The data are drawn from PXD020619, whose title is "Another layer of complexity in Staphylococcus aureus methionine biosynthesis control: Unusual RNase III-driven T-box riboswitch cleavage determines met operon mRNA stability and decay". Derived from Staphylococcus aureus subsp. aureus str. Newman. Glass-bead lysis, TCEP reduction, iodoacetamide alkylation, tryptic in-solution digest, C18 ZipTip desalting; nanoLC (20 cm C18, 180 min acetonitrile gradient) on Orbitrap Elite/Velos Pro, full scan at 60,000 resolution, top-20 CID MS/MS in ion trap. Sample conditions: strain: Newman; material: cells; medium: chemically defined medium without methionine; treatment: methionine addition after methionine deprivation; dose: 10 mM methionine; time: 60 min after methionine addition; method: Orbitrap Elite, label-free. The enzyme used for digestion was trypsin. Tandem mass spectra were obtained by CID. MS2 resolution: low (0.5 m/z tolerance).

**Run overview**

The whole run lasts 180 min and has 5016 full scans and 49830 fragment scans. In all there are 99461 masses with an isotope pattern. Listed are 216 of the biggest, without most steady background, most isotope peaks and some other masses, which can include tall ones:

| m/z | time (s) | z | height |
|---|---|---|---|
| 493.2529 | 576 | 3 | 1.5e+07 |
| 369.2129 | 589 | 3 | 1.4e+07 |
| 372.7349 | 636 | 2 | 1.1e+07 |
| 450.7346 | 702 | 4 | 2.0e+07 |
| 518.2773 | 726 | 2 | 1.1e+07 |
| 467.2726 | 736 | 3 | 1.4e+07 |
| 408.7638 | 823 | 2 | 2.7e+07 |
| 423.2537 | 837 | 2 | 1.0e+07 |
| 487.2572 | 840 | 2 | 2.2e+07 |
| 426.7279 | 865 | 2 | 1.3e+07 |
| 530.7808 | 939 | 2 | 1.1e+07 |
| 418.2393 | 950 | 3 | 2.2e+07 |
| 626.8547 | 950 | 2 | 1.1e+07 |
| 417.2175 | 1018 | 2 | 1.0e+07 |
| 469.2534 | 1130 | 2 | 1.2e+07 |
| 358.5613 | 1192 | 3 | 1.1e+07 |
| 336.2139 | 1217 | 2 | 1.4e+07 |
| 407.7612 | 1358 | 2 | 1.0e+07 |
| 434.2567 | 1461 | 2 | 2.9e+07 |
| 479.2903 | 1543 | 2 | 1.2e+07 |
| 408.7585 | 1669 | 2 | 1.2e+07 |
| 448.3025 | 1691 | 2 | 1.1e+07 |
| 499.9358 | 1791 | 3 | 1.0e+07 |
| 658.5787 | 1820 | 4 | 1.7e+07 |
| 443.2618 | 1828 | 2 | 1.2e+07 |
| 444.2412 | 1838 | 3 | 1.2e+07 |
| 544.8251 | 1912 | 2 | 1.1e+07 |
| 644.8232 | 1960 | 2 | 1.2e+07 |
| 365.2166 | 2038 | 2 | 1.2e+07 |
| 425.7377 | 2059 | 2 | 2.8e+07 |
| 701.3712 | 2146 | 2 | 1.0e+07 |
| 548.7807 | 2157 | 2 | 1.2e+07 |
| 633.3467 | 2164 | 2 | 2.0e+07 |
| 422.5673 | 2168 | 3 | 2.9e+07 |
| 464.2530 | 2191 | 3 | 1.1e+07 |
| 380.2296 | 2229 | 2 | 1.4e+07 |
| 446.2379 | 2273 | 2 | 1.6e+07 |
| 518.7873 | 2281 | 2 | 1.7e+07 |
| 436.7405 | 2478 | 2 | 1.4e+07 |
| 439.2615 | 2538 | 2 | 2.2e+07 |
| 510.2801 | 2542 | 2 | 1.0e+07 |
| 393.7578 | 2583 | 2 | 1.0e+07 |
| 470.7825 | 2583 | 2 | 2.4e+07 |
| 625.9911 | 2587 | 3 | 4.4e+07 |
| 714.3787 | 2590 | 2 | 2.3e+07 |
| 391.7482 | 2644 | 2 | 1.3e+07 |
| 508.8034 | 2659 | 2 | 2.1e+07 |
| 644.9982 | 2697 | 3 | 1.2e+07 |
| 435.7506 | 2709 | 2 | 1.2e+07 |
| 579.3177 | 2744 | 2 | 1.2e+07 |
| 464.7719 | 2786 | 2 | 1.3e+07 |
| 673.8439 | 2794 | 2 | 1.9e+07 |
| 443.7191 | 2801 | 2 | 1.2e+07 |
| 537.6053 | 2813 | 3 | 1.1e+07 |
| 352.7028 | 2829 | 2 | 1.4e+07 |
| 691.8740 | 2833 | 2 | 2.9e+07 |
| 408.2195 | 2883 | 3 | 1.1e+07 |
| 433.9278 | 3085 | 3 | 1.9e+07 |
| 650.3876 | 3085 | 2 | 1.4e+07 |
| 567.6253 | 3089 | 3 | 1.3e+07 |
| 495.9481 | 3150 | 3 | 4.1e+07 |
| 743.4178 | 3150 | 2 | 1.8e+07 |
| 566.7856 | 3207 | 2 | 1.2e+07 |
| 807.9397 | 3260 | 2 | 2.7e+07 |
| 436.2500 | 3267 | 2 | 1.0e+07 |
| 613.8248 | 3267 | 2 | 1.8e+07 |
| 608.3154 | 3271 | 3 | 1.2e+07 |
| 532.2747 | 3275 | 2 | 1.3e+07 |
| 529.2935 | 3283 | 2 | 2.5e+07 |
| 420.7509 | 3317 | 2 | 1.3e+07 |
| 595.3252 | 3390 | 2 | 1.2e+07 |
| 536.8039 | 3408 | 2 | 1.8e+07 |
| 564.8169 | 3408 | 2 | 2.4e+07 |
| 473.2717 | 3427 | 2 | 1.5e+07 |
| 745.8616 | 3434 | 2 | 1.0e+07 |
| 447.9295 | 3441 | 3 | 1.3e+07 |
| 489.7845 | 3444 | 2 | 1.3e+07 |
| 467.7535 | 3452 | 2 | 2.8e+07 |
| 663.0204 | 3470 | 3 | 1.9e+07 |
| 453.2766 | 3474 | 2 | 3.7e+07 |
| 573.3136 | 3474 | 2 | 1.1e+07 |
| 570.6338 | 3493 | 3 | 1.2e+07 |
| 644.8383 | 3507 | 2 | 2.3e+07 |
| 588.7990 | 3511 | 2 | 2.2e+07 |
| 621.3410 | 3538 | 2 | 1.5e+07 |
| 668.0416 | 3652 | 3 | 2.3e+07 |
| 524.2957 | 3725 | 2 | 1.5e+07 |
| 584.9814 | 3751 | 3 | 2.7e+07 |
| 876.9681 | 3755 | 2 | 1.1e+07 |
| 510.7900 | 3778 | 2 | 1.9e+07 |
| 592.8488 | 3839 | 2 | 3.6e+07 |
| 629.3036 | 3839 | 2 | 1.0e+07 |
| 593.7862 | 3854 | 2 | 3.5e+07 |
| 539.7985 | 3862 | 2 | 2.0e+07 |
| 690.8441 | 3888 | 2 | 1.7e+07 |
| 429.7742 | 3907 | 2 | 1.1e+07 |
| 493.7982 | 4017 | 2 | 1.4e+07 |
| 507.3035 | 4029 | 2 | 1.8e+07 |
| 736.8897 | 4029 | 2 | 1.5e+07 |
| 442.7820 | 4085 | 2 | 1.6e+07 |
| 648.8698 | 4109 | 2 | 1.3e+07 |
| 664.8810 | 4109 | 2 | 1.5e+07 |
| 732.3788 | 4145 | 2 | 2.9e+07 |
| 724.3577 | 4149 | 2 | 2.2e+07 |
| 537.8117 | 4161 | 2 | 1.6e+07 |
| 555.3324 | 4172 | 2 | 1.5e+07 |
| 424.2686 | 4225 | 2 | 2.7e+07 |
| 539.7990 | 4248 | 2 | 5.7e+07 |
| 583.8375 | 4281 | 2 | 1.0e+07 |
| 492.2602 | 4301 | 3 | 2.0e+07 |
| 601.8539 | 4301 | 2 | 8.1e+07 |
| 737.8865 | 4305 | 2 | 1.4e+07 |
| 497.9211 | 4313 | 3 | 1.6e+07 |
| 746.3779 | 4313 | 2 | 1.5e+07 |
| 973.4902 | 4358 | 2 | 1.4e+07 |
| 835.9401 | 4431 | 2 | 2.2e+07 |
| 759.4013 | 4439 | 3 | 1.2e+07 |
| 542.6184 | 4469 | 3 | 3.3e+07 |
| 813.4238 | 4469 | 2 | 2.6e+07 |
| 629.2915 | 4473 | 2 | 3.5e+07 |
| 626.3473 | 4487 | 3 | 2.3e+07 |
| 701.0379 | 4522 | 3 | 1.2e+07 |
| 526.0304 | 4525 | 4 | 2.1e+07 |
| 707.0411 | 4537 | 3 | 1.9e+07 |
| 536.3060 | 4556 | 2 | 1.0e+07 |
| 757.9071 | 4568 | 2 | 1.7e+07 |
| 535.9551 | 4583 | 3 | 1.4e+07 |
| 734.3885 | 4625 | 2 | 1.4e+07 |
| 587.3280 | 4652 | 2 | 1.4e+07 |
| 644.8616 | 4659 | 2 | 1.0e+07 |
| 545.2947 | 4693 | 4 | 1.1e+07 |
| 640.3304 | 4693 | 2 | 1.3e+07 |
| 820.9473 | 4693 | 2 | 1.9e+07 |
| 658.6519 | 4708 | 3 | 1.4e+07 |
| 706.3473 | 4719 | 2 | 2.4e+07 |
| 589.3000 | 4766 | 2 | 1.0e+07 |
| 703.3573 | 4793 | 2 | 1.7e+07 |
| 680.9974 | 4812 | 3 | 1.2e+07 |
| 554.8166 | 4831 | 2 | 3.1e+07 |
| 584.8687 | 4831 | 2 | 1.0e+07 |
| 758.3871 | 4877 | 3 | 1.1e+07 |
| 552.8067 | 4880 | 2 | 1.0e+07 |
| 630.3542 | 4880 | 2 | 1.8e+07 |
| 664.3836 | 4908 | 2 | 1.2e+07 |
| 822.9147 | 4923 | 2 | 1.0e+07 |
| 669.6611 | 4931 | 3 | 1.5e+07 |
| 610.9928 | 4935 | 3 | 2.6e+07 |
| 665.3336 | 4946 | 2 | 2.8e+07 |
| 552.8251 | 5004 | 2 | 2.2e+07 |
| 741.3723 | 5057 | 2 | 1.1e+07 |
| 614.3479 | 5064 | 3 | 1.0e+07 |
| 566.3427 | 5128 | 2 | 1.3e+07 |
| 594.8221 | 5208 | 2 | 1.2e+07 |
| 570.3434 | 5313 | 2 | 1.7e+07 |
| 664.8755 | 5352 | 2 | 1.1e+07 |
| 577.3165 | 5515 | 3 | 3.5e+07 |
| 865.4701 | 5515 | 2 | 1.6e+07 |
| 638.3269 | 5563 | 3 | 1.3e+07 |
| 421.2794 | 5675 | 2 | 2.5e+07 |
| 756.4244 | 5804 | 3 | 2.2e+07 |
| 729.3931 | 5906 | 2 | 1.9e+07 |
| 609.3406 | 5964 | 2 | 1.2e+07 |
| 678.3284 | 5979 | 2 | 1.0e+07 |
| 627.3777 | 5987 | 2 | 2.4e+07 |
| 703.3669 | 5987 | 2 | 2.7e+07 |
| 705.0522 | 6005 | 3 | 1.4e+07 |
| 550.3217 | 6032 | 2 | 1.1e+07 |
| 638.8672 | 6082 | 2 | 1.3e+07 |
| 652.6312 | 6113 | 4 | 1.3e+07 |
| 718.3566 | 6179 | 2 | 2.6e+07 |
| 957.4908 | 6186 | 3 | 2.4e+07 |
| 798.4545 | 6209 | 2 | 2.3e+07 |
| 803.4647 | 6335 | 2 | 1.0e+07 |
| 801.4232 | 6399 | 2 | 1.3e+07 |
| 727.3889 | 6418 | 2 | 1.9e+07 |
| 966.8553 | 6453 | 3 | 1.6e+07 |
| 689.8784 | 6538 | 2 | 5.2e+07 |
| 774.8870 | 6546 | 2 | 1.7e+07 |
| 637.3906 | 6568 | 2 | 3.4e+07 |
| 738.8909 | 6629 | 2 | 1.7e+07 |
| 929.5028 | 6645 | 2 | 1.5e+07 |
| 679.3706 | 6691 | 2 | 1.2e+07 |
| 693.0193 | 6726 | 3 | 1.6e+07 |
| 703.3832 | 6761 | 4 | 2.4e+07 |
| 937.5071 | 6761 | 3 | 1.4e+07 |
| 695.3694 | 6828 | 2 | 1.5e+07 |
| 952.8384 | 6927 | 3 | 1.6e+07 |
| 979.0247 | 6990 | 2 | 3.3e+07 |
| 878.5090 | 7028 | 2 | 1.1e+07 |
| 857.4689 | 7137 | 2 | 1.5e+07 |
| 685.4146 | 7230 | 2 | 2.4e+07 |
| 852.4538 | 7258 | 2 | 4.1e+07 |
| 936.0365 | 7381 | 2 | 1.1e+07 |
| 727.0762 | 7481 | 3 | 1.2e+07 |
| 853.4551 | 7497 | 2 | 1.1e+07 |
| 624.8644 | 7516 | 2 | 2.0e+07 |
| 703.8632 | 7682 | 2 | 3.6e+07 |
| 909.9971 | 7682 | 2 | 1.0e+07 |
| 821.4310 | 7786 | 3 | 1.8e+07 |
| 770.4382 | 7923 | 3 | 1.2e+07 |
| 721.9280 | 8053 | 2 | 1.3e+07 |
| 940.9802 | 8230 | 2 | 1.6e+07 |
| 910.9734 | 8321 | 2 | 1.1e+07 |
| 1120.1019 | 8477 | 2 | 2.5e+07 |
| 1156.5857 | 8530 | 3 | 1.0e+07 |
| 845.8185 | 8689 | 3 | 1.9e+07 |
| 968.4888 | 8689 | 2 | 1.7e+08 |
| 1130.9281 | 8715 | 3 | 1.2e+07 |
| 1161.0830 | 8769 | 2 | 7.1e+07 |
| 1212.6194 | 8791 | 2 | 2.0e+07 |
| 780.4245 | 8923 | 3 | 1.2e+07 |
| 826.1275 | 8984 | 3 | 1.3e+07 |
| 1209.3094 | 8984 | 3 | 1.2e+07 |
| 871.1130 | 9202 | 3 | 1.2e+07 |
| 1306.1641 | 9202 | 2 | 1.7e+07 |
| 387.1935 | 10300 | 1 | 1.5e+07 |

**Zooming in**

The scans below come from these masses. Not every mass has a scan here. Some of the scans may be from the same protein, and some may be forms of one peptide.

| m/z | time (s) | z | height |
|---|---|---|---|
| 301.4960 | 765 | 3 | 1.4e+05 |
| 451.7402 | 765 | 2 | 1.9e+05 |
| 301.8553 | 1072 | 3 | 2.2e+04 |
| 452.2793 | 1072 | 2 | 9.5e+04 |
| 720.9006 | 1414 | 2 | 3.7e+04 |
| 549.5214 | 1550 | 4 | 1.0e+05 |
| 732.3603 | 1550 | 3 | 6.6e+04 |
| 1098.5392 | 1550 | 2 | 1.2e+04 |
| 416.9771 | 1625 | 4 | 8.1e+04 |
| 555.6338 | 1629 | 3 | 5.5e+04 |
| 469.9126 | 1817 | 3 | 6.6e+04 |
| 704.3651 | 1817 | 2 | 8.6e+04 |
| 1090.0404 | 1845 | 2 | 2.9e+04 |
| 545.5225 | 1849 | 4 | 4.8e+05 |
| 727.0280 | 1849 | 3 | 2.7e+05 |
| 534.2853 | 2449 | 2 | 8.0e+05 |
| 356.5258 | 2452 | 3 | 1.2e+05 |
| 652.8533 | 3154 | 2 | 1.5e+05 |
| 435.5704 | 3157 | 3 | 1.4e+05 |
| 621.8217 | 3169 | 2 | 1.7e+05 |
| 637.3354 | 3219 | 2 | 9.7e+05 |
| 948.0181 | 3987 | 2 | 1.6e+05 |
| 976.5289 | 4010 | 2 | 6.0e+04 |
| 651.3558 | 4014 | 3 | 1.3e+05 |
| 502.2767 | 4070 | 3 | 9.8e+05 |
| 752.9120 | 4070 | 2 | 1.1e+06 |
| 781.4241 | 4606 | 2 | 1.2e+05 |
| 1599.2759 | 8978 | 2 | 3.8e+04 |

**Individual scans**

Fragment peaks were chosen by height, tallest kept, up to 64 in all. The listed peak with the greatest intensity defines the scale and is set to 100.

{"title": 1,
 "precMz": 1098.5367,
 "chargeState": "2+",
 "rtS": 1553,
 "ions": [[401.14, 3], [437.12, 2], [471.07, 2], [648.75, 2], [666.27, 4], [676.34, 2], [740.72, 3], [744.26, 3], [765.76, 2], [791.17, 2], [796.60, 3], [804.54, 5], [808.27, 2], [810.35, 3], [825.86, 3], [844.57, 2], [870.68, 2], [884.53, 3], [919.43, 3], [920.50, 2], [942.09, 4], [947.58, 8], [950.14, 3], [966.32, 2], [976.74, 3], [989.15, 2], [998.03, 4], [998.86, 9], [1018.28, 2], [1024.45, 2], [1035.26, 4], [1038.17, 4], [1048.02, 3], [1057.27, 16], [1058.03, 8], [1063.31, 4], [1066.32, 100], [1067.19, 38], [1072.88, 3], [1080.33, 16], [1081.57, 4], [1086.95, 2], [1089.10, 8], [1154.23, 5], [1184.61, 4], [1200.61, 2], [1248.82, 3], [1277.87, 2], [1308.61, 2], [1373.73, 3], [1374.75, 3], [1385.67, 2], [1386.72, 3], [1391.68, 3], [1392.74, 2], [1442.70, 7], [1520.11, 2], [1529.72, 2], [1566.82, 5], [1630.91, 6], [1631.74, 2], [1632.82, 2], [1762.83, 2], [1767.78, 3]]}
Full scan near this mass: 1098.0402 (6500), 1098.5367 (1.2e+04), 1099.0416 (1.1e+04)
Candidates: {"ISNIHTSGHGSQGDQQLM(+15.99)LR with an M+1 precursor": 0.99}
From: Ribonuclease J 1 (rnj1, Q99V09)
Fragment matches: 804.54 = y6 | 1442.70 = y13 | 1529.72 = y14 | 1767.78 = y16 | 884.53 = y16++ | 998.03 = y18++ | 666.27 = b6 | 810.35 = b8 | 947.58 = b9 | 1391.68 = b14 | 1373.73 = b14-H2O | 1374.75 = b14-NH3 | 1089.10 = prec-H2O++ | 1392.74 = b14 iso1

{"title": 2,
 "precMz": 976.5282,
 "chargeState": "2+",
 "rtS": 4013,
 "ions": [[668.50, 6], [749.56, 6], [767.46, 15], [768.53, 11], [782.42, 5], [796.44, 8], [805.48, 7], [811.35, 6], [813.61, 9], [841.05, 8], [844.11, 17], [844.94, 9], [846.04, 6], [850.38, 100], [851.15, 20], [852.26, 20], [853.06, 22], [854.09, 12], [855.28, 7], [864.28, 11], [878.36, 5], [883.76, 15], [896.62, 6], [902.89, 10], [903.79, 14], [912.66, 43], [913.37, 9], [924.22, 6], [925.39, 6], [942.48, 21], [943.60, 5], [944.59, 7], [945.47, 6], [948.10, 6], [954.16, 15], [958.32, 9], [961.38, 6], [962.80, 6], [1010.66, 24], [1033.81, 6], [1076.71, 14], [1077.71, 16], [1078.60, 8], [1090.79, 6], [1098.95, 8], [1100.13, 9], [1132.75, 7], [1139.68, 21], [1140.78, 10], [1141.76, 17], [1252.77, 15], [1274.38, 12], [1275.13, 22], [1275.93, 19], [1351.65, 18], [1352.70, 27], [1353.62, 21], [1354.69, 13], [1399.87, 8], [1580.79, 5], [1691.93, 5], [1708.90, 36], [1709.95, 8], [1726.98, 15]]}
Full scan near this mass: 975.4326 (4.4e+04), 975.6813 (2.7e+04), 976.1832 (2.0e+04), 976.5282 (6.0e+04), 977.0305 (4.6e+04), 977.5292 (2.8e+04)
Candidates: {"(+57.02)-APPETFIEPNKINTVPK": 0.85}
From: Ribonuclease J 1 (rnj1, Q99V09)
Fragment matches: 1010.66 = y9 | 1139.68 = y10 | 1252.77 = y11 | 1399.87 = y12 | 1726.98 = y15 | 864.28 = y15++ | 912.66 = y16++ | 942.48 = b8 | 805.48 = b14++ | 1708.90 = b15 | 782.42 = y7-NH3 | 896.62 = y8-NH3 | 1691.93 = b15-NH3 | 796.44 = b7-NH3 or b14-H2O++ | 943.60 = b8 iso1 | 1140.78 = y10 iso1

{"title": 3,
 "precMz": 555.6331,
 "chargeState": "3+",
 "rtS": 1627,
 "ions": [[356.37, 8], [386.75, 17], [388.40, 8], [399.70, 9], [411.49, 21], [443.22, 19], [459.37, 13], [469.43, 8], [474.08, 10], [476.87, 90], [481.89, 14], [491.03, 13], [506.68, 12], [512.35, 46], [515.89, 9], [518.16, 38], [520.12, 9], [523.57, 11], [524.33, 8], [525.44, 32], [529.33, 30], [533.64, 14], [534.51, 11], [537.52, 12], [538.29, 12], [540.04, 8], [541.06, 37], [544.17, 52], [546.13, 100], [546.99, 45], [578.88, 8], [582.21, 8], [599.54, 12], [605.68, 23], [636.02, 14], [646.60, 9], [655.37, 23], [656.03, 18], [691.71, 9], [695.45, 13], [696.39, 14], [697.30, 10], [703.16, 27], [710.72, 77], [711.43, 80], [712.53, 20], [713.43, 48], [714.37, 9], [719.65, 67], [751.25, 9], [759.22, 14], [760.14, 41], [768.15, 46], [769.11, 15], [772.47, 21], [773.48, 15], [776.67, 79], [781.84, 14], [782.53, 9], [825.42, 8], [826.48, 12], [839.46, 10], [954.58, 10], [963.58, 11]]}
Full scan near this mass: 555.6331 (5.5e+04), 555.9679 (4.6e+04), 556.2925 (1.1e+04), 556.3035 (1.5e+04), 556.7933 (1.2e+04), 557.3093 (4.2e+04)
Candidates: {"LNQNKDIQWHQIK": 0.99}
From: Ribonuclease J 1 (rnj1, Q99V09)
Fragment matches: 388.40 = y3 | 525.44 = y4 | 711.43 = y5 | 839.46 = y6 | 476.87 = y7++ | 655.37 = y10++ | 719.65 = y11++ | 776.67 = y12++ | 518.16 = y12+++ | 713.43 = b6 | 826.48 = b7 | 954.58 = b8 | 760.14 = b12++ | 356.37 = b3 or y5++ | 712.53 = y5 iso1 | 714.37 = b6 iso1

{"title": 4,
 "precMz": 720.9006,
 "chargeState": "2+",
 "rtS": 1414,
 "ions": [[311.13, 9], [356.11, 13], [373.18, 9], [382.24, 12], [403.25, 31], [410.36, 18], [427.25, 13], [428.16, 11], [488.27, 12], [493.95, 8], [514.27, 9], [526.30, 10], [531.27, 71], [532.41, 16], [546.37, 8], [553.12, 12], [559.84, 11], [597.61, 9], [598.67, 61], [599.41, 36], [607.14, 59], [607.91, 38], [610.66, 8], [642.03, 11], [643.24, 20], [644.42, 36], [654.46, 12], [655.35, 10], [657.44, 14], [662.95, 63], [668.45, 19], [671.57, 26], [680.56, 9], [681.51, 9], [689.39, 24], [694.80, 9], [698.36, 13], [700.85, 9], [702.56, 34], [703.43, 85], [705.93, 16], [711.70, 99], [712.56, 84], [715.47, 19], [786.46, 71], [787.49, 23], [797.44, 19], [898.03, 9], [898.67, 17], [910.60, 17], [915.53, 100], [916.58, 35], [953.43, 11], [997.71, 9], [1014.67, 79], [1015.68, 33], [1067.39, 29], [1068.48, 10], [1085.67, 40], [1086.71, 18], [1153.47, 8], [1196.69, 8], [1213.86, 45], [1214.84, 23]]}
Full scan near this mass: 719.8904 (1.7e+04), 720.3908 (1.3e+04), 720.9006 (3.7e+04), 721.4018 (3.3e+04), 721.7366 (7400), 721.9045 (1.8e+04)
Candidates: {"VQQAVEAAIKNNR": 0.99}
From: Ribonuclease J 1 (rnj1, Q99V09)
Fragment matches: 403.25 = y3 | 531.27 = y4 | 644.42 = y5 | 715.47 = y6 | 786.46 = y7 | 915.53 = y8 | 1014.67 = y9 | 1085.67 = y10 | 1213.86 = y11 | 671.57 = y12++ | 356.11 = b3 | 427.25 = b4 | 526.30 = b5 | 797.44 = b8 | 910.60 = b9 | 514.27 = y4-NH3 | 1196.69 = y11-NH3 | 711.70 = prec-H2O++ | 532.41 = y4 iso1 | 787.49 = y7 iso1 | 916.58 = y8 iso1 | 1015.68 = y9 iso1 | 1086.71 = y10 iso1 | 1214.84 = y11 iso1

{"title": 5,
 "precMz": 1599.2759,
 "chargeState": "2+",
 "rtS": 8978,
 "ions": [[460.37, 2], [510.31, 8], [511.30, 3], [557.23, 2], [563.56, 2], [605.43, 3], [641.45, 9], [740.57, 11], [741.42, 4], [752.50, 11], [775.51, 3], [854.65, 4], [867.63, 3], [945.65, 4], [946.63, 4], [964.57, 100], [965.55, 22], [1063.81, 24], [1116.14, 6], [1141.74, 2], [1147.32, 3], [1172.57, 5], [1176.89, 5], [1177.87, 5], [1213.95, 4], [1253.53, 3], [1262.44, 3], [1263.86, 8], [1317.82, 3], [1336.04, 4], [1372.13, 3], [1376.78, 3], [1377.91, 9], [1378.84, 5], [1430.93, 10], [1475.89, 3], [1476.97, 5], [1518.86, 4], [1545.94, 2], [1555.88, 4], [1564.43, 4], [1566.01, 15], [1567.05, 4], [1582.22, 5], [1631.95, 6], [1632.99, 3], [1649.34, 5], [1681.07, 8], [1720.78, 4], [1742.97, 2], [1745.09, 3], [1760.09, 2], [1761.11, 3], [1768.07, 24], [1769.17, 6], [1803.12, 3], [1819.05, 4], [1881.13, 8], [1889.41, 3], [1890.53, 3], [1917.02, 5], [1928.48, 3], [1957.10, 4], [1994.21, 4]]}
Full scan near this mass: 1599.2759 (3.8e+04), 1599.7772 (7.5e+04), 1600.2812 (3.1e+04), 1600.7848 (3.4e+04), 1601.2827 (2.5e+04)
Candidates: {"M(+15.99)AQLGEEGVLC(+57.02)LLSDSTNSLVPDFTLSER": 0.99}
From: Ribonuclease J 1 (rnj1, Q99V09)
Fragment matches: 605.43 = y5 | 752.50 = y6 | 867.63 = y7 | 964.57 = y8 | 1063.81 = y9 | 1176.89 = y10 | 1263.86 = y11 | 1377.91 = y12 | 1566.01 = y14 | 1681.07 = y15 | 1768.07 = y16 | 1881.13 = y17 | 1994.21 = y18 | 460.37 = b4 | 775.51 = b7 | 1317.82 = b12 | 1430.93 = b13 | 1632.99 = b15 | 1803.12 = b17-H2O | 1917.02 = b18-H2O | 965.55 = y8 iso1 | 1177.87 = y10 iso1 | 1378.84 = y12 iso1 | 1567.05 = y14 iso1 | 1769.17 = y16 iso1

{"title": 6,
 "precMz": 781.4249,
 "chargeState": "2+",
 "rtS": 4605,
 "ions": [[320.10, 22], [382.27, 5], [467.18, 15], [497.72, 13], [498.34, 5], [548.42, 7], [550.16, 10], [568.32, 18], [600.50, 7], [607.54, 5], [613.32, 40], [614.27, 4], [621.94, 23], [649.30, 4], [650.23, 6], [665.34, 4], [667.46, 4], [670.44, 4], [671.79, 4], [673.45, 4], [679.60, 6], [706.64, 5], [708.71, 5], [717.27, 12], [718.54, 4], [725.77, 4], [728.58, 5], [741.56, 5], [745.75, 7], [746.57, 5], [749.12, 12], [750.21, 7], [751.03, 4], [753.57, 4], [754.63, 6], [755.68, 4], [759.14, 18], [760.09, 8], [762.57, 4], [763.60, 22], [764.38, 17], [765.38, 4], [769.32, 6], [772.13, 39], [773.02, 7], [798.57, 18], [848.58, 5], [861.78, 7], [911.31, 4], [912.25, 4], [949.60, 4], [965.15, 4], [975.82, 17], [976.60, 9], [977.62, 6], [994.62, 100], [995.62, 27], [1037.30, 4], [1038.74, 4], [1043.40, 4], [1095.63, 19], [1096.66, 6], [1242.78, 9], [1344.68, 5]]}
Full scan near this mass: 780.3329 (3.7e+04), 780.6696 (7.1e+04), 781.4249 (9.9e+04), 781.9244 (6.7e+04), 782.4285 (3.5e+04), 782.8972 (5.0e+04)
Candidates: {"(+57.02)-FDFTPVGKPANIAK": 0.90}
From: Ribonuclease J 1 (rnj1, Q99V09)
Fragment matches: 613.32 = y6 | 741.56 = y7 | 798.57 = y8 | 994.62 = y10 | 497.72 = y10++ | 1095.63 = y11 | 548.42 = y11++ | 1242.78 = y12 | 621.94 = y12++ | 320.10 = b2 | 467.18 = b3 | 568.32 = b4 | 665.34 = b5 | 764.38 = b6 | 949.60 = b8 | 1344.68 = b12 | 498.34 = y5-H2O | 550.16 = b4-H2O | 772.13 = prec-H2O++ | 614.27 = y6 iso1 | 765.38 = b6 iso1 | 995.62 = y10 iso1 | 1096.66 = y11 iso1

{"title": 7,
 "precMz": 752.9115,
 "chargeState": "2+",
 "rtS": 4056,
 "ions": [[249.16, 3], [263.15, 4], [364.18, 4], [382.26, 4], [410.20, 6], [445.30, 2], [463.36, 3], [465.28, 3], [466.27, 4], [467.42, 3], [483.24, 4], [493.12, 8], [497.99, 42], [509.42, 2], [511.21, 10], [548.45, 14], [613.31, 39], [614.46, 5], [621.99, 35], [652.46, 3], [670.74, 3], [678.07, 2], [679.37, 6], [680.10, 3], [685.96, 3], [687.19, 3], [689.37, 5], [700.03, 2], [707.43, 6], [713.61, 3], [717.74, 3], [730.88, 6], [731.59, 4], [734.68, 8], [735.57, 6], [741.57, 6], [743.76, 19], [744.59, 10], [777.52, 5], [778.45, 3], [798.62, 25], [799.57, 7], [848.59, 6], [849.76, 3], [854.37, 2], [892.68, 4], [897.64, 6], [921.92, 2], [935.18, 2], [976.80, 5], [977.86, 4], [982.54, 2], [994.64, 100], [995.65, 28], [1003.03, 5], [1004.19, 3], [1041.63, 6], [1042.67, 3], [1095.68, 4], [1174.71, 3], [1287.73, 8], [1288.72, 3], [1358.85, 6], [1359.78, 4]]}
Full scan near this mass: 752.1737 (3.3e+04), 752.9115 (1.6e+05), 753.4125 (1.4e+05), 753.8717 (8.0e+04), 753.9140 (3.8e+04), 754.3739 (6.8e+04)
Compared with scan 6, this peptide measures about 57.03 Da lighter. The peaks in common include that scan's y6, y7, y8, y10, y10++, y11, y11++ and y12++. Shifted by that mass: scan 6's b2 to 263.15, b3 to 410.20, b4 to 511.21, b6 to 707.43, b12 to 1287.73.
Candidates: {"FDFTPVGKPANIAK": 0.99}
From: Ribonuclease J 1 (rnj1, Q99V09)
Fragment matches: 445.30 = y4 | 613.31 = y6 | 741.57 = y7 | 798.62 = y8 | 897.64 = y9 | 994.64 = y10 | 497.99 = y10++ | 1095.68 = y11 | 548.45 = y11++ | 621.99 = y12++ | 263.15 = b2 | 410.20 = b3 | 511.21 = b4 | 707.43 = b6 | 1174.71 = b11 | 1287.73 = b12 | 1358.85 = b13 | 493.12 = b4-H2O | 689.37 = b6-H2O | 382.26 = a3 | 483.24 = a4 | 743.76 = prec-H2O++ | 614.46 = y6 iso1 | 799.57 = y8 iso1 | 995.65 = y10 iso1 | 1288.72 = b12 iso1 | 1359.78 = b13 iso1

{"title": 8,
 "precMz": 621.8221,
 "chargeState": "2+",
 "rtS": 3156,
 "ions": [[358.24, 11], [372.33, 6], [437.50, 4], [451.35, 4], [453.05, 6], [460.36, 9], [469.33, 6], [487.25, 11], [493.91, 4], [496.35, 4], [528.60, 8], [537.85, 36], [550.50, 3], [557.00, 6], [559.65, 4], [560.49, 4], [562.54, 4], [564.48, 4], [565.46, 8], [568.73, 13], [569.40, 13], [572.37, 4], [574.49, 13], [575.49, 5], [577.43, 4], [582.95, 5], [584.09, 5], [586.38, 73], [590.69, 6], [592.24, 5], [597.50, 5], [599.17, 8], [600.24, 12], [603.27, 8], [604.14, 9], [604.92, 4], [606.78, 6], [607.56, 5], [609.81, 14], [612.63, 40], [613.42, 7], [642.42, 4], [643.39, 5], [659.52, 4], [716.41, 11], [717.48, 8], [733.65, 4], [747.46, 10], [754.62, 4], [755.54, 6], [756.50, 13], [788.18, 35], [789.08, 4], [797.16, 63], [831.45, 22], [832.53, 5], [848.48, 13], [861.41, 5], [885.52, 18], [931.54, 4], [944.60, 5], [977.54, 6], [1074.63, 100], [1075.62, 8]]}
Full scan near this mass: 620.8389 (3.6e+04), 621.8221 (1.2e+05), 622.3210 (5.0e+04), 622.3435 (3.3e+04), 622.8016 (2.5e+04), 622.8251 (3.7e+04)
Candidates: {"APPETFIEPNK": 0.99}
From: Ribonuclease J 1 (rnj1, Q99V09)
Fragment matches: 358.24 = y3 | 487.25 = y4 | 600.24 = y5 | 747.46 = y6 | 848.48 = y7 | 977.54 = y8 | 1074.63 = y9 | 537.85 = y9++ | 586.38 = y10++ | 496.35 = b5 | 643.39 = b6 | 756.50 = b7 | 885.52 = b8 | 469.33 = y4-H2O | 831.45 = y7-NH3 | 612.63 = prec-H2O++ | 832.53 = y7-NH3 iso1 | 1075.62 = y9 iso1

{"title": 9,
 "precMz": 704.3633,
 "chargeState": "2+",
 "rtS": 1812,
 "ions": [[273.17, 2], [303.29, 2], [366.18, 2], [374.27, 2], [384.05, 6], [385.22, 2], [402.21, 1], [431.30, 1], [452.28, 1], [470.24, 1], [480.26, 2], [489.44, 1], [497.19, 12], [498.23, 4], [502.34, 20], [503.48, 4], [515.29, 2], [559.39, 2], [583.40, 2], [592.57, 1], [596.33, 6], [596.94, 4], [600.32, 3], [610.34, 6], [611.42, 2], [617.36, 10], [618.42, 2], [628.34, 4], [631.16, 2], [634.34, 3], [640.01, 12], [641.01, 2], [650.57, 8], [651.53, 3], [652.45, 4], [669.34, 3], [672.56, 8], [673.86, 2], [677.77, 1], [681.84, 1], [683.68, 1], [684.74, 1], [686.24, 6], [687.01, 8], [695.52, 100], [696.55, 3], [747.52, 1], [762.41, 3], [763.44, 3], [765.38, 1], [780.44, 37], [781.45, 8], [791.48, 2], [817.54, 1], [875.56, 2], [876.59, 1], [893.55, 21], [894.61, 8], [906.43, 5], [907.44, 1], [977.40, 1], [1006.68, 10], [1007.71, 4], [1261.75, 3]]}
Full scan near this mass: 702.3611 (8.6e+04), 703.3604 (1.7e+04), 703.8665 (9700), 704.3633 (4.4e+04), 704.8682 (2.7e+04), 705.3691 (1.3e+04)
Candidates: {"ESGQLIYDAQRK": 0.99}
From: Ribonuclease J 1 (rnj1, Q99V09)
Fragment matches: 303.29 = y2 | 431.30 = y3 | 502.34 = y4 | 617.36 = y5 | 780.44 = y6 | 893.55 = y7 | 1006.68 = y8 | 596.33 = y10++ | 640.01 = y11++ | 515.29 = b5 | 628.34 = b6 | 906.43 = b8 | 762.41 = y6-H2O | 384.05 = b4-H2O | 497.19 = b5-H2O | 610.34 = b6-H2O | 695.52 = prec-H2O++ | 503.48 = y4 iso1 | 618.42 = y5 iso1 | 781.45 = y6 iso1 | 894.61 = y7 iso1 | 907.44 = b8 iso1 | 1007.71 = y8 iso1

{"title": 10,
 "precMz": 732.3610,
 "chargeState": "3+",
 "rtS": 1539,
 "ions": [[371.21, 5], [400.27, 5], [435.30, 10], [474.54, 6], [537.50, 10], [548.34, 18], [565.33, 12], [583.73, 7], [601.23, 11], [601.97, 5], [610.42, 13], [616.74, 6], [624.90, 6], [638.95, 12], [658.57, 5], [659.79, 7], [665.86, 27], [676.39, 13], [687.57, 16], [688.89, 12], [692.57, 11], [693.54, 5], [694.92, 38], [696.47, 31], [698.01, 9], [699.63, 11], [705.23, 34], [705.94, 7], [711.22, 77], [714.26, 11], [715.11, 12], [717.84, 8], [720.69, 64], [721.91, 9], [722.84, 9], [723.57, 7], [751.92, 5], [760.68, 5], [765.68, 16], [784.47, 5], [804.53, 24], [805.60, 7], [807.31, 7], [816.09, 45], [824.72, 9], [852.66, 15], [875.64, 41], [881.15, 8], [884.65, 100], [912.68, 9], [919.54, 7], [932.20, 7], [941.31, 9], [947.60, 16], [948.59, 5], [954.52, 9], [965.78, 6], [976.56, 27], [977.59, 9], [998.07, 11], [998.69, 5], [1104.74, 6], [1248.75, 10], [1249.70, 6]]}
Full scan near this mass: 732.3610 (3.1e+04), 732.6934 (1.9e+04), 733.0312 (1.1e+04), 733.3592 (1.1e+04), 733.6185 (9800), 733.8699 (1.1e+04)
Candidates: {"ISNIHTSGHGSQGDQQLM(+15.99)LR": 0.99}
From: Ribonuclease J 1 (rnj1, Q99V09)
Fragment matches: 435.30 = y3 | 548.34 = y4 | 676.39 = y5 | 804.53 = y6 | 919.54 = y7 | 976.56 = y8 | 1104.74 = y9 | 1248.75 = y11 | 624.90 = y11++ | 765.68 = y14++ | 816.09 = y15++ | 884.65 = y16++ | 941.31 = y17++ | 998.07 = y18++ | 665.86 = y18+++ | 694.92 = y19+++ | 565.33 = b5 | 947.60 = b9 | 474.54 = b9++ | 610.42 = b12++ | 638.95 = b13++ | 696.47 = b14++ | 760.68 = b15++ | 824.72 = b16++ | 881.15 = b17++ | 954.52 = b18++ | 875.64 = y16-H2O++ | 687.57 = b14-H2O++ | 400.27 = a4 | 805.60 = y6 iso1 | 948.59 = b9 iso1 | 977.59 = y8 iso1 | 1249.70 = y11 iso1

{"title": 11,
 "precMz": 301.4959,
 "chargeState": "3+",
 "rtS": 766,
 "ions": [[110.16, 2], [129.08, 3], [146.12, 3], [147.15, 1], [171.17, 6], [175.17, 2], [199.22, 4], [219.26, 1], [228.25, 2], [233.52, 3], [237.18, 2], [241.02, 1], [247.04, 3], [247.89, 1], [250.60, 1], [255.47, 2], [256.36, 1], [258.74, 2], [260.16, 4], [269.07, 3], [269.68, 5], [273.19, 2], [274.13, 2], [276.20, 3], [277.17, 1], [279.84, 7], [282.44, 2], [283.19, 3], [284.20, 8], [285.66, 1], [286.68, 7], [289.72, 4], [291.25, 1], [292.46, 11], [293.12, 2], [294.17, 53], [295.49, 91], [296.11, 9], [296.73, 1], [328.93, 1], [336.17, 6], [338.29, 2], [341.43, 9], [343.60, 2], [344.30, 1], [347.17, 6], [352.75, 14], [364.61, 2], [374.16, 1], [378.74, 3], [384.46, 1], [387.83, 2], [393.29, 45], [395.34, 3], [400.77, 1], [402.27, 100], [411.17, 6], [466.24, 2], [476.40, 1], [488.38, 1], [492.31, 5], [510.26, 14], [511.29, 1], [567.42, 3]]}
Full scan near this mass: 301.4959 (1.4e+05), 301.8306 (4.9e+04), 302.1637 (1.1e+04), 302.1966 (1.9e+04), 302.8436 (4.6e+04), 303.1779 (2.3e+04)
Candidates: {"VVHTGDFK": 0.99}
From: Ribonuclease J 1 (rnj1, Q99V09)
Fragment matches: 294.17 = y2 | 284.20 = y5++ | 352.75 = y6++ | 402.27 = y7++ | 199.22 = b2 | 336.17 = b3 | 378.74 = b7++ | 129.08 = y1-H2O | 393.29 = y7-H2O++ | 171.17 = a2 | 295.49 = prec-H2O+++

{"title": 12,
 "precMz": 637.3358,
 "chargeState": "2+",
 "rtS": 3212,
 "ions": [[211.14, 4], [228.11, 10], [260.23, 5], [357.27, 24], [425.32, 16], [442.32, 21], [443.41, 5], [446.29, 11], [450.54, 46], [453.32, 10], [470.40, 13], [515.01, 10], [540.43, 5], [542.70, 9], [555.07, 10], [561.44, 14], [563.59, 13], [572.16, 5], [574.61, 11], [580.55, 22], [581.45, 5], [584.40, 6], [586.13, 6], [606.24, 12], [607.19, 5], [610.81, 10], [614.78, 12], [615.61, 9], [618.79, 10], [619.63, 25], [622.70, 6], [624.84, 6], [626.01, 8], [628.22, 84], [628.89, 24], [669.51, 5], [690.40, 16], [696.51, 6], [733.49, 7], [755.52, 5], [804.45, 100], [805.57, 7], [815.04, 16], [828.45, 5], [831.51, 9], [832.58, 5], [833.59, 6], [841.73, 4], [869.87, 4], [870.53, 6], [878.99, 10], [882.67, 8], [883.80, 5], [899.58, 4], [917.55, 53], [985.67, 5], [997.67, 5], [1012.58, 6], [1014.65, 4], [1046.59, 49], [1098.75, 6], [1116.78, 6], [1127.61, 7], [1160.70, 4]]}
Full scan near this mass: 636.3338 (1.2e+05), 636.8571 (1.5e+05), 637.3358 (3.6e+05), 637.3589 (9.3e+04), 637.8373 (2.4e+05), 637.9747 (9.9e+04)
Candidates: {"LNEINEDSVIK": 0.99}
From: Ribonuclease J 1 (rnj1, Q99V09)
Fragment matches: 260.23 = y2 | 446.29 = y4 | 561.44 = y5 | 690.40 = y6 | 804.45 = y7 | 917.55 = y8 | 1046.59 = y9 | 1160.70 = y10 | 228.11 = b2 | 357.27 = b3 | 470.40 = b4 | 584.40 = b5 | 828.45 = b7 | 1014.65 = b9 | 1127.61 = b10 | 899.58 = y8-H2O | 450.54 = y8-H2O++ | 515.01 = y9-H2O++ | 211.14 = b2-NH3 | 453.32 = b4-NH3 | 696.51 = b6-NH3 | 442.32 = a4 | 628.22 = prec-H2O++ | 805.57 = y7 iso1

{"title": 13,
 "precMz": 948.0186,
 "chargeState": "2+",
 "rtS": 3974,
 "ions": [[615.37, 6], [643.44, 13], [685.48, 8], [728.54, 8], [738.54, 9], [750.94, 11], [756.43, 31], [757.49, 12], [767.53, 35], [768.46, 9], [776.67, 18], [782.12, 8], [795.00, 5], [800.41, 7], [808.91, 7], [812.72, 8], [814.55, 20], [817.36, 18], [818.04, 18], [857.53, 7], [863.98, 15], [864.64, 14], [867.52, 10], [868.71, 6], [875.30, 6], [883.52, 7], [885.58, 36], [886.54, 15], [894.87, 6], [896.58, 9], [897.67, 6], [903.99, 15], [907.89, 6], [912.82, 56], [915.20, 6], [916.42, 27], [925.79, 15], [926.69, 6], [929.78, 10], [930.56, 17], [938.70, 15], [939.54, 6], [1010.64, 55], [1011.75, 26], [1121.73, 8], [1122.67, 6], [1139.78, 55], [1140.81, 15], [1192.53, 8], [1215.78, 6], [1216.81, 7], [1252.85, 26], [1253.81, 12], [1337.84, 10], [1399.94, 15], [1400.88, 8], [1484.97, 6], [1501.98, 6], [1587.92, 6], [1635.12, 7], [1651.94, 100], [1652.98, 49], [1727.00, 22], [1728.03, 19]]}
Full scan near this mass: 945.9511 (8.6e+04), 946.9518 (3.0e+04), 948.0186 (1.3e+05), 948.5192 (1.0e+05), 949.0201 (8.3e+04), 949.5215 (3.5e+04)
Against scan 2, this peptide measures about 57.02 Da lighter. The peaks in common include scan 2's y9, y10, y11, y12, y15, y15++ and y16++. Shifted by that mass: that scan's b8 to 885.58, b15 to 1651.94.
Candidates: {"APPETFIEPNKINTVPK": 0.99}
From: Ribonuclease J 1 (rnj1, Q99V09)
Fragment matches: 1010.64 = y9 | 1139.78 = y10 | 1252.85 = y11 | 1399.94 = y12 | 750.94 = y13++ | 1727.00 = y15 | 863.98 = y15++ | 912.82 = y16++ | 643.44 = b6 | 756.43 = b7 | 885.58 = b8 | 1337.84 = b12 | 1651.94 = b15 | 896.58 = y8-NH3 | 1121.73 = y10-H2O | 738.54 = b7-H2O | 867.52 = b8-H2O | 615.37 = a6 | 728.54 = a7 | 857.53 = a8 | 757.49 = b7 iso1 | 868.71 = b8-H2O iso1 | 886.54 = b8 iso1 | 897.67 = y8-NH3 iso1 | 1011.75 = y9 iso1 | 1140.81 = y10 iso1 | 1253.81 = y11 iso1 | 1400.88 = y12 iso1 | 1652.98 = b15 iso1 | 1728.03 = y15 iso1

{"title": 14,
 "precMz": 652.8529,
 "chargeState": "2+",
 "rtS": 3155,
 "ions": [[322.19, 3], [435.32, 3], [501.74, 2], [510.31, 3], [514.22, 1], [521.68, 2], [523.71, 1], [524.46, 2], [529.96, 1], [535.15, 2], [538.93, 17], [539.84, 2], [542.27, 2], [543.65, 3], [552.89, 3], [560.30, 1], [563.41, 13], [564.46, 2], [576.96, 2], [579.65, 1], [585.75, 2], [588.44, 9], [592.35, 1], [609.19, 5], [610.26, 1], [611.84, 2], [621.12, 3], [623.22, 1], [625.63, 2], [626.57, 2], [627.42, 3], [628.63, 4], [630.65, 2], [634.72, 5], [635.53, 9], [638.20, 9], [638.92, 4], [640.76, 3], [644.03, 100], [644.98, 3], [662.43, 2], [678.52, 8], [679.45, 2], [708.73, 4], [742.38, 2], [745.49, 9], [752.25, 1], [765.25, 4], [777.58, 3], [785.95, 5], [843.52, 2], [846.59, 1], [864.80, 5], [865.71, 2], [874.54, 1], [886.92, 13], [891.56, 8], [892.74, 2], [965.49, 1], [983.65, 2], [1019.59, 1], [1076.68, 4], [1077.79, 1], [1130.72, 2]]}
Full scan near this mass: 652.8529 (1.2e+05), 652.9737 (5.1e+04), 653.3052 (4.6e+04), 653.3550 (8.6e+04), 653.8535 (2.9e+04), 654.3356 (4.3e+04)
Candidates: {"EVGQNVDKIFR": 0.99}
From: Ribonuclease J 1 (rnj1, Q99V09)
Fragment matches: 322.19 = y2 | 435.32 = y3 | 563.41 = y4 | 678.52 = y5 | 777.58 = y6 | 891.56 = y7 | 1076.68 = y9 | 538.93 = y9++ | 588.44 = y10++ | 627.42 = b6 | 742.38 = b7 | 983.65 = b9 | 644.03 = prec-H2O++ | 564.46 = y4 iso1 | 679.45 = y5 iso1 | 892.74 = y7 iso1 | 1077.79 = y9 iso1

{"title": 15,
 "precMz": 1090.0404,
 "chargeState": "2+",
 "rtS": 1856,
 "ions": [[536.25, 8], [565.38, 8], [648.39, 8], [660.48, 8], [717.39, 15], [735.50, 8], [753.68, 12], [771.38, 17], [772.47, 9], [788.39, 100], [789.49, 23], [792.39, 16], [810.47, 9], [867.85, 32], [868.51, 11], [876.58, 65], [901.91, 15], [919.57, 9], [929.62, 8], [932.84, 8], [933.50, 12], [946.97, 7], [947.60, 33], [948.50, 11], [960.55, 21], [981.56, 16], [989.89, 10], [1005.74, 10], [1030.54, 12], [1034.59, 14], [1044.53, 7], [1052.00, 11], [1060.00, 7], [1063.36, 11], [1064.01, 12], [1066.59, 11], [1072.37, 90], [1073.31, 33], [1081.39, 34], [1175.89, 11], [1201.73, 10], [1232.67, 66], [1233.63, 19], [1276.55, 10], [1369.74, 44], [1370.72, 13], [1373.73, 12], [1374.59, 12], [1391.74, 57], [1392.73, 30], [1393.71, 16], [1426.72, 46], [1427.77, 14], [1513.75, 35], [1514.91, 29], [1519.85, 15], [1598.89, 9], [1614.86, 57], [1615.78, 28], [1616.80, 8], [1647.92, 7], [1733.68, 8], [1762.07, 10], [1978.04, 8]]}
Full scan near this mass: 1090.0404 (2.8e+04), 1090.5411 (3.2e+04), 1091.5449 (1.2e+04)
Compared with scan 10, the neutral mass is about 15.99 Da lighter. Shared peaks include scan 10's b5 and b9. Moved by the same mass, divided by the ion's charge: scan 10's y5 to 660.48, y6 to 788.39, y8 to 960.55, y11 to 1232.67, y16++ to 876.58.
Candidates: {"ISNIHTSGHGSQGDQQLMLR": 0.99}
From: Ribonuclease J 1 (rnj1, Q99V09)
Fragment matches: 660.48 = y5 | 788.39 = y6 | 960.55 = y8 | 1232.67 = y11 | 1369.74 = y12 | 1426.72 = y13 | 1513.75 = y14 | 1614.86 = y15 | 876.58 = y16++ | 932.84 = y17++ | 565.38 = b5 | 810.47 = b8 | 947.60 = b9 | 1276.55 = b13 | 1391.74 = b14 | 1519.85 = b15 | 1647.92 = b16 | 648.39 = b6-H2O | 735.50 = b7-H2O | 792.39 = b8-H2O | 929.62 = b9-H2O | 1373.73 = b14-H2O | 919.57 = a9 | 1081.39 = prec-H2O++ | 789.49 = y6 iso1 | 948.50 = b9 iso1 | 1233.63 = y11 iso1 | 1370.72 = y12 iso1 | 1374.59 = b14-H2O iso1 | 1392.73 = b14 iso1 | 1427.77 = y13 iso1 | 1514.91 = y14 iso1 | 1615.78 = y15 iso1

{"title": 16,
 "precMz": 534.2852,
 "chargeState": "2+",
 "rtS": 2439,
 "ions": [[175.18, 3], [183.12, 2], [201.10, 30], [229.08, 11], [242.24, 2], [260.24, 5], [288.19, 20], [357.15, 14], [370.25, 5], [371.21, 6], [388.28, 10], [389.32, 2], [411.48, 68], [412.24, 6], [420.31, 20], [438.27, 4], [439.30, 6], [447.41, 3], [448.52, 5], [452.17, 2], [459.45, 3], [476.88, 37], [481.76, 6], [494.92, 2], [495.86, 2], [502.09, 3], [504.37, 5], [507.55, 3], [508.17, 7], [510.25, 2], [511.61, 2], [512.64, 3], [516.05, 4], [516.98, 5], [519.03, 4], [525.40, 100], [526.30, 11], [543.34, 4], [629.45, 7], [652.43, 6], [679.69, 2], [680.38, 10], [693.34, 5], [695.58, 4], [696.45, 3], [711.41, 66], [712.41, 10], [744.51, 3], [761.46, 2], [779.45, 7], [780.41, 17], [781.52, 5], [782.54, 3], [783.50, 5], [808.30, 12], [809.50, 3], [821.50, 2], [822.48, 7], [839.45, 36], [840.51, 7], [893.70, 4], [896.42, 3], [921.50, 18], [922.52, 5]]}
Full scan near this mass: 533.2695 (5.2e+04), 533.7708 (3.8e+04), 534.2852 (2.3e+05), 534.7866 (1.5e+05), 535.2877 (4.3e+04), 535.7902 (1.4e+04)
Compared with scan 3, the neutral mass is about 597.32 Da lighter. The peaks in common include that scan's y3, y5, y6 and y7++. Shifted by that mass: scan 3's b7 to 229.08 (b2 here), b8 to 357.15 (b3 here).
Candidates: {"DIQWHQIK": 0.99}
From: Ribonuclease J 1 (rnj1, Q99V09)
Fragment matches: 260.24 = y2 | 388.28 = y3 | 711.41 = y5 | 839.45 = y6 | 420.31 = y6++ | 476.88 = y7++ | 229.08 = b2 | 357.15 = b3 | 543.34 = b4 | 680.38 = b5 | 808.30 = b6 | 921.50 = b7 | 242.24 = y2-H2O | 370.25 = y3-H2O | 371.21 = y3-NH3 | 821.50 = y6-H2O | 822.48 = y6-NH3 | 201.10 = a2 | 780.41 = a6 | 389.32 = y3 iso1 | 712.41 = y5 iso1 | 809.50 = b6 iso1 | 840.51 = y6 iso1 | 922.52 = b7 iso1

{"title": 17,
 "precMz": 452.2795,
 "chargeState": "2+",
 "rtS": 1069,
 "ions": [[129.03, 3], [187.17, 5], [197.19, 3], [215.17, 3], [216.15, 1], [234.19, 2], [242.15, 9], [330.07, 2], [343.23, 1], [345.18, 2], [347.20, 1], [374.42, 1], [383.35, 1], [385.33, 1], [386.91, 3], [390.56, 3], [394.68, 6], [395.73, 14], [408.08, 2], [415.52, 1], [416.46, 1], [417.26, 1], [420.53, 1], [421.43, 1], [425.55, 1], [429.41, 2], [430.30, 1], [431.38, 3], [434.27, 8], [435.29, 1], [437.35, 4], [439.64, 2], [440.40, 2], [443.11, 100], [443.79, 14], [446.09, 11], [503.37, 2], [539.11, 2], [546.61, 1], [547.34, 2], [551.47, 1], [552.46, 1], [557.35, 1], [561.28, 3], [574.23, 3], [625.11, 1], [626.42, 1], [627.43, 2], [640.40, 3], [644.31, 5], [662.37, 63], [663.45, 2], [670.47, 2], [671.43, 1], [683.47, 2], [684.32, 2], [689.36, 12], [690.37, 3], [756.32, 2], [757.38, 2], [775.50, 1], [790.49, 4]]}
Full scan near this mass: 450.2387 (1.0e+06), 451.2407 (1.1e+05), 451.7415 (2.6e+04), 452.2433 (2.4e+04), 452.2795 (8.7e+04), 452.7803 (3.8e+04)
Candidates: {"IKTDVISK": 0.99}
From: Ribonuclease J 1 (rnj1, Q99V09)
Fragment matches: 234.19 = y2 | 446.09 = y4 | 561.28 = y5 | 662.37 = y6 | 790.49 = y7 | 395.73 = y7++ | 242.15 = b2 | 670.47 = b6 | 757.38 = b7 | 129.03 = y1-H2O | 644.31 = y6-H2O | 443.11 = prec-H2O++ | 663.45 = y6 iso1 | 671.43 = b6 iso1

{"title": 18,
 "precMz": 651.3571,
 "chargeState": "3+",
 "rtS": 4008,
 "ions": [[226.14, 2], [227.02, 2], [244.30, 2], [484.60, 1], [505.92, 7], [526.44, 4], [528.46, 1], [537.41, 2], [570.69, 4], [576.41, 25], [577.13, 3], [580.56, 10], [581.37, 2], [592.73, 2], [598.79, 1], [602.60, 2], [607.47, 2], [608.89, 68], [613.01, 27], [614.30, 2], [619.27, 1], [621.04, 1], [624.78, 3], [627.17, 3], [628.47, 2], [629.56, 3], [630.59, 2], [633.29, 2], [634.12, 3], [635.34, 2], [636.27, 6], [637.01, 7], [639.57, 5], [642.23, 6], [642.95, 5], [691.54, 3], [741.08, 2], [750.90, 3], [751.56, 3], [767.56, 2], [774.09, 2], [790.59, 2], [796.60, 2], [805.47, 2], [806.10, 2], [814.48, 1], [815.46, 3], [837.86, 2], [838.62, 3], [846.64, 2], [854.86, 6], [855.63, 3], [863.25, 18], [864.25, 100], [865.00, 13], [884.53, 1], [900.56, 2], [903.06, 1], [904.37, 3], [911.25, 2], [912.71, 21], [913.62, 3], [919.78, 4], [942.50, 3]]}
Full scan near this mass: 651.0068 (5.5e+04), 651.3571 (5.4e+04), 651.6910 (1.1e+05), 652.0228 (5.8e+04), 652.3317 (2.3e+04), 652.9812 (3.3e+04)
The same neutral mass as scan 2, in a different charge state and at about the same time. Recurring here: that scan's b8, b14++, y15++ and y16++.
Candidates: {"(+57.02)-APPETFIEPNKINTVPK": 0.80}
From: Ribonuclease J 1 (rnj1, Q99V09), if the peptide is right
Fragment matches: 244.30 = y2 | 505.92 = y9++ | 750.90 = y13++ | 815.46 = y14++ | 864.25 = y15++ | 576.41 = y15+++ | 912.71 = y16++ | 608.89 = y16+++ | 942.50 = b8 | 805.47 = b14++

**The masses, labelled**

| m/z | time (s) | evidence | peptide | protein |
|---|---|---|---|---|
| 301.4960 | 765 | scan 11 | VVHTGDFK | rnj1 |
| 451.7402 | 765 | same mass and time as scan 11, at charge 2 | VVHTGDFK | rnj1 |
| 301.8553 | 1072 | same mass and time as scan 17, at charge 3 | IKTDVISK | rnj1 |
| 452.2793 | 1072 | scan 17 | IKTDVISK | rnj1 |
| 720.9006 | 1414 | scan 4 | VQQAVEAAIKNNR | rnj1 |
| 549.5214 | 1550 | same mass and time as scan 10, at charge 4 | ISNIHTSGHGSQGDQQLM(+15.99)LR | rnj1 |
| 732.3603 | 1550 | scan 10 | ISNIHTSGHGSQGDQQLM(+15.99)LR | rnj1 |
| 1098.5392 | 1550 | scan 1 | ISNIHTSGHGSQGDQQLM(+15.99)LR with an M+1 precursor | rnj1 |
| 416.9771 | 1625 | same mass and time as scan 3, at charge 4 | LNQNKDIQWHQIK | rnj1 |
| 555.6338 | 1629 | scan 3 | LNQNKDIQWHQIK | rnj1 |
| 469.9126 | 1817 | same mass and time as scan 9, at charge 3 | ESGQLIYDAQRK | rnj1 |
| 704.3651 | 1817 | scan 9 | ESGQLIYDAQRK | rnj1 |
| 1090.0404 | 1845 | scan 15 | ISNIHTSGHGSQGDQQLMLR | rnj1 |
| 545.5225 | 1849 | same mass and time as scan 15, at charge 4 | ISNIHTSGHGSQGDQQLMLR | rnj1 |
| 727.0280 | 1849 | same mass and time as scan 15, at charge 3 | ISNIHTSGHGSQGDQQLMLR | rnj1 |
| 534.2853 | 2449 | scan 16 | DIQWHQIK | rnj1 |
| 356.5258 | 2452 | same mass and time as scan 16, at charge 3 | DIQWHQIK | rnj1 |
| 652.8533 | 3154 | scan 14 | EVGQNVDKIFR | rnj1 |
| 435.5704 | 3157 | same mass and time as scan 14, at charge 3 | EVGQNVDKIFR | rnj1 |
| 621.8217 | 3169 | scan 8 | APPETFIEPNK | rnj1 |
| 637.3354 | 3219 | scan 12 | LNEINEDSVIK | rnj1 |
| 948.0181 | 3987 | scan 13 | APPETFIEPNKINTVPK | rnj1 |
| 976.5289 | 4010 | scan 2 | (+57.02)-APPETFIEPNKINTVPK | rnj1 |
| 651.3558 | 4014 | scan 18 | (+57.02)-APPETFIEPNKINTVPK (uncertain) | rnj1, if the peptide is right |
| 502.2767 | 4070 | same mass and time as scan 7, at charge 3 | FDFTPVGKPANIAK | rnj1 |
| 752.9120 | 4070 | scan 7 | FDFTPVGKPANIAK | rnj1 |
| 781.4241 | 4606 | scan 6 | (+57.02)-FDFTPVGKPANIAK | rnj1 |
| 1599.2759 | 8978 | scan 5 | M(+15.99)AQLGEEGVLC(+57.02)LLSDSTNSLVPDFTLSER | rnj1 |

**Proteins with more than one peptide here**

- Scans 1, 2, 3, 4, 5, 6, 7, 8, 9, 10, 11, 12, 13, 14, 15, 16 and 17: 13 peptides of Ribonuclease J 1 (rnj1, Q99V09). These scans cover residues 119-129, 159-220, 238-250, 274-290, 360-379 and 496-528 of its 565 residues. Scan 18 may belong here too.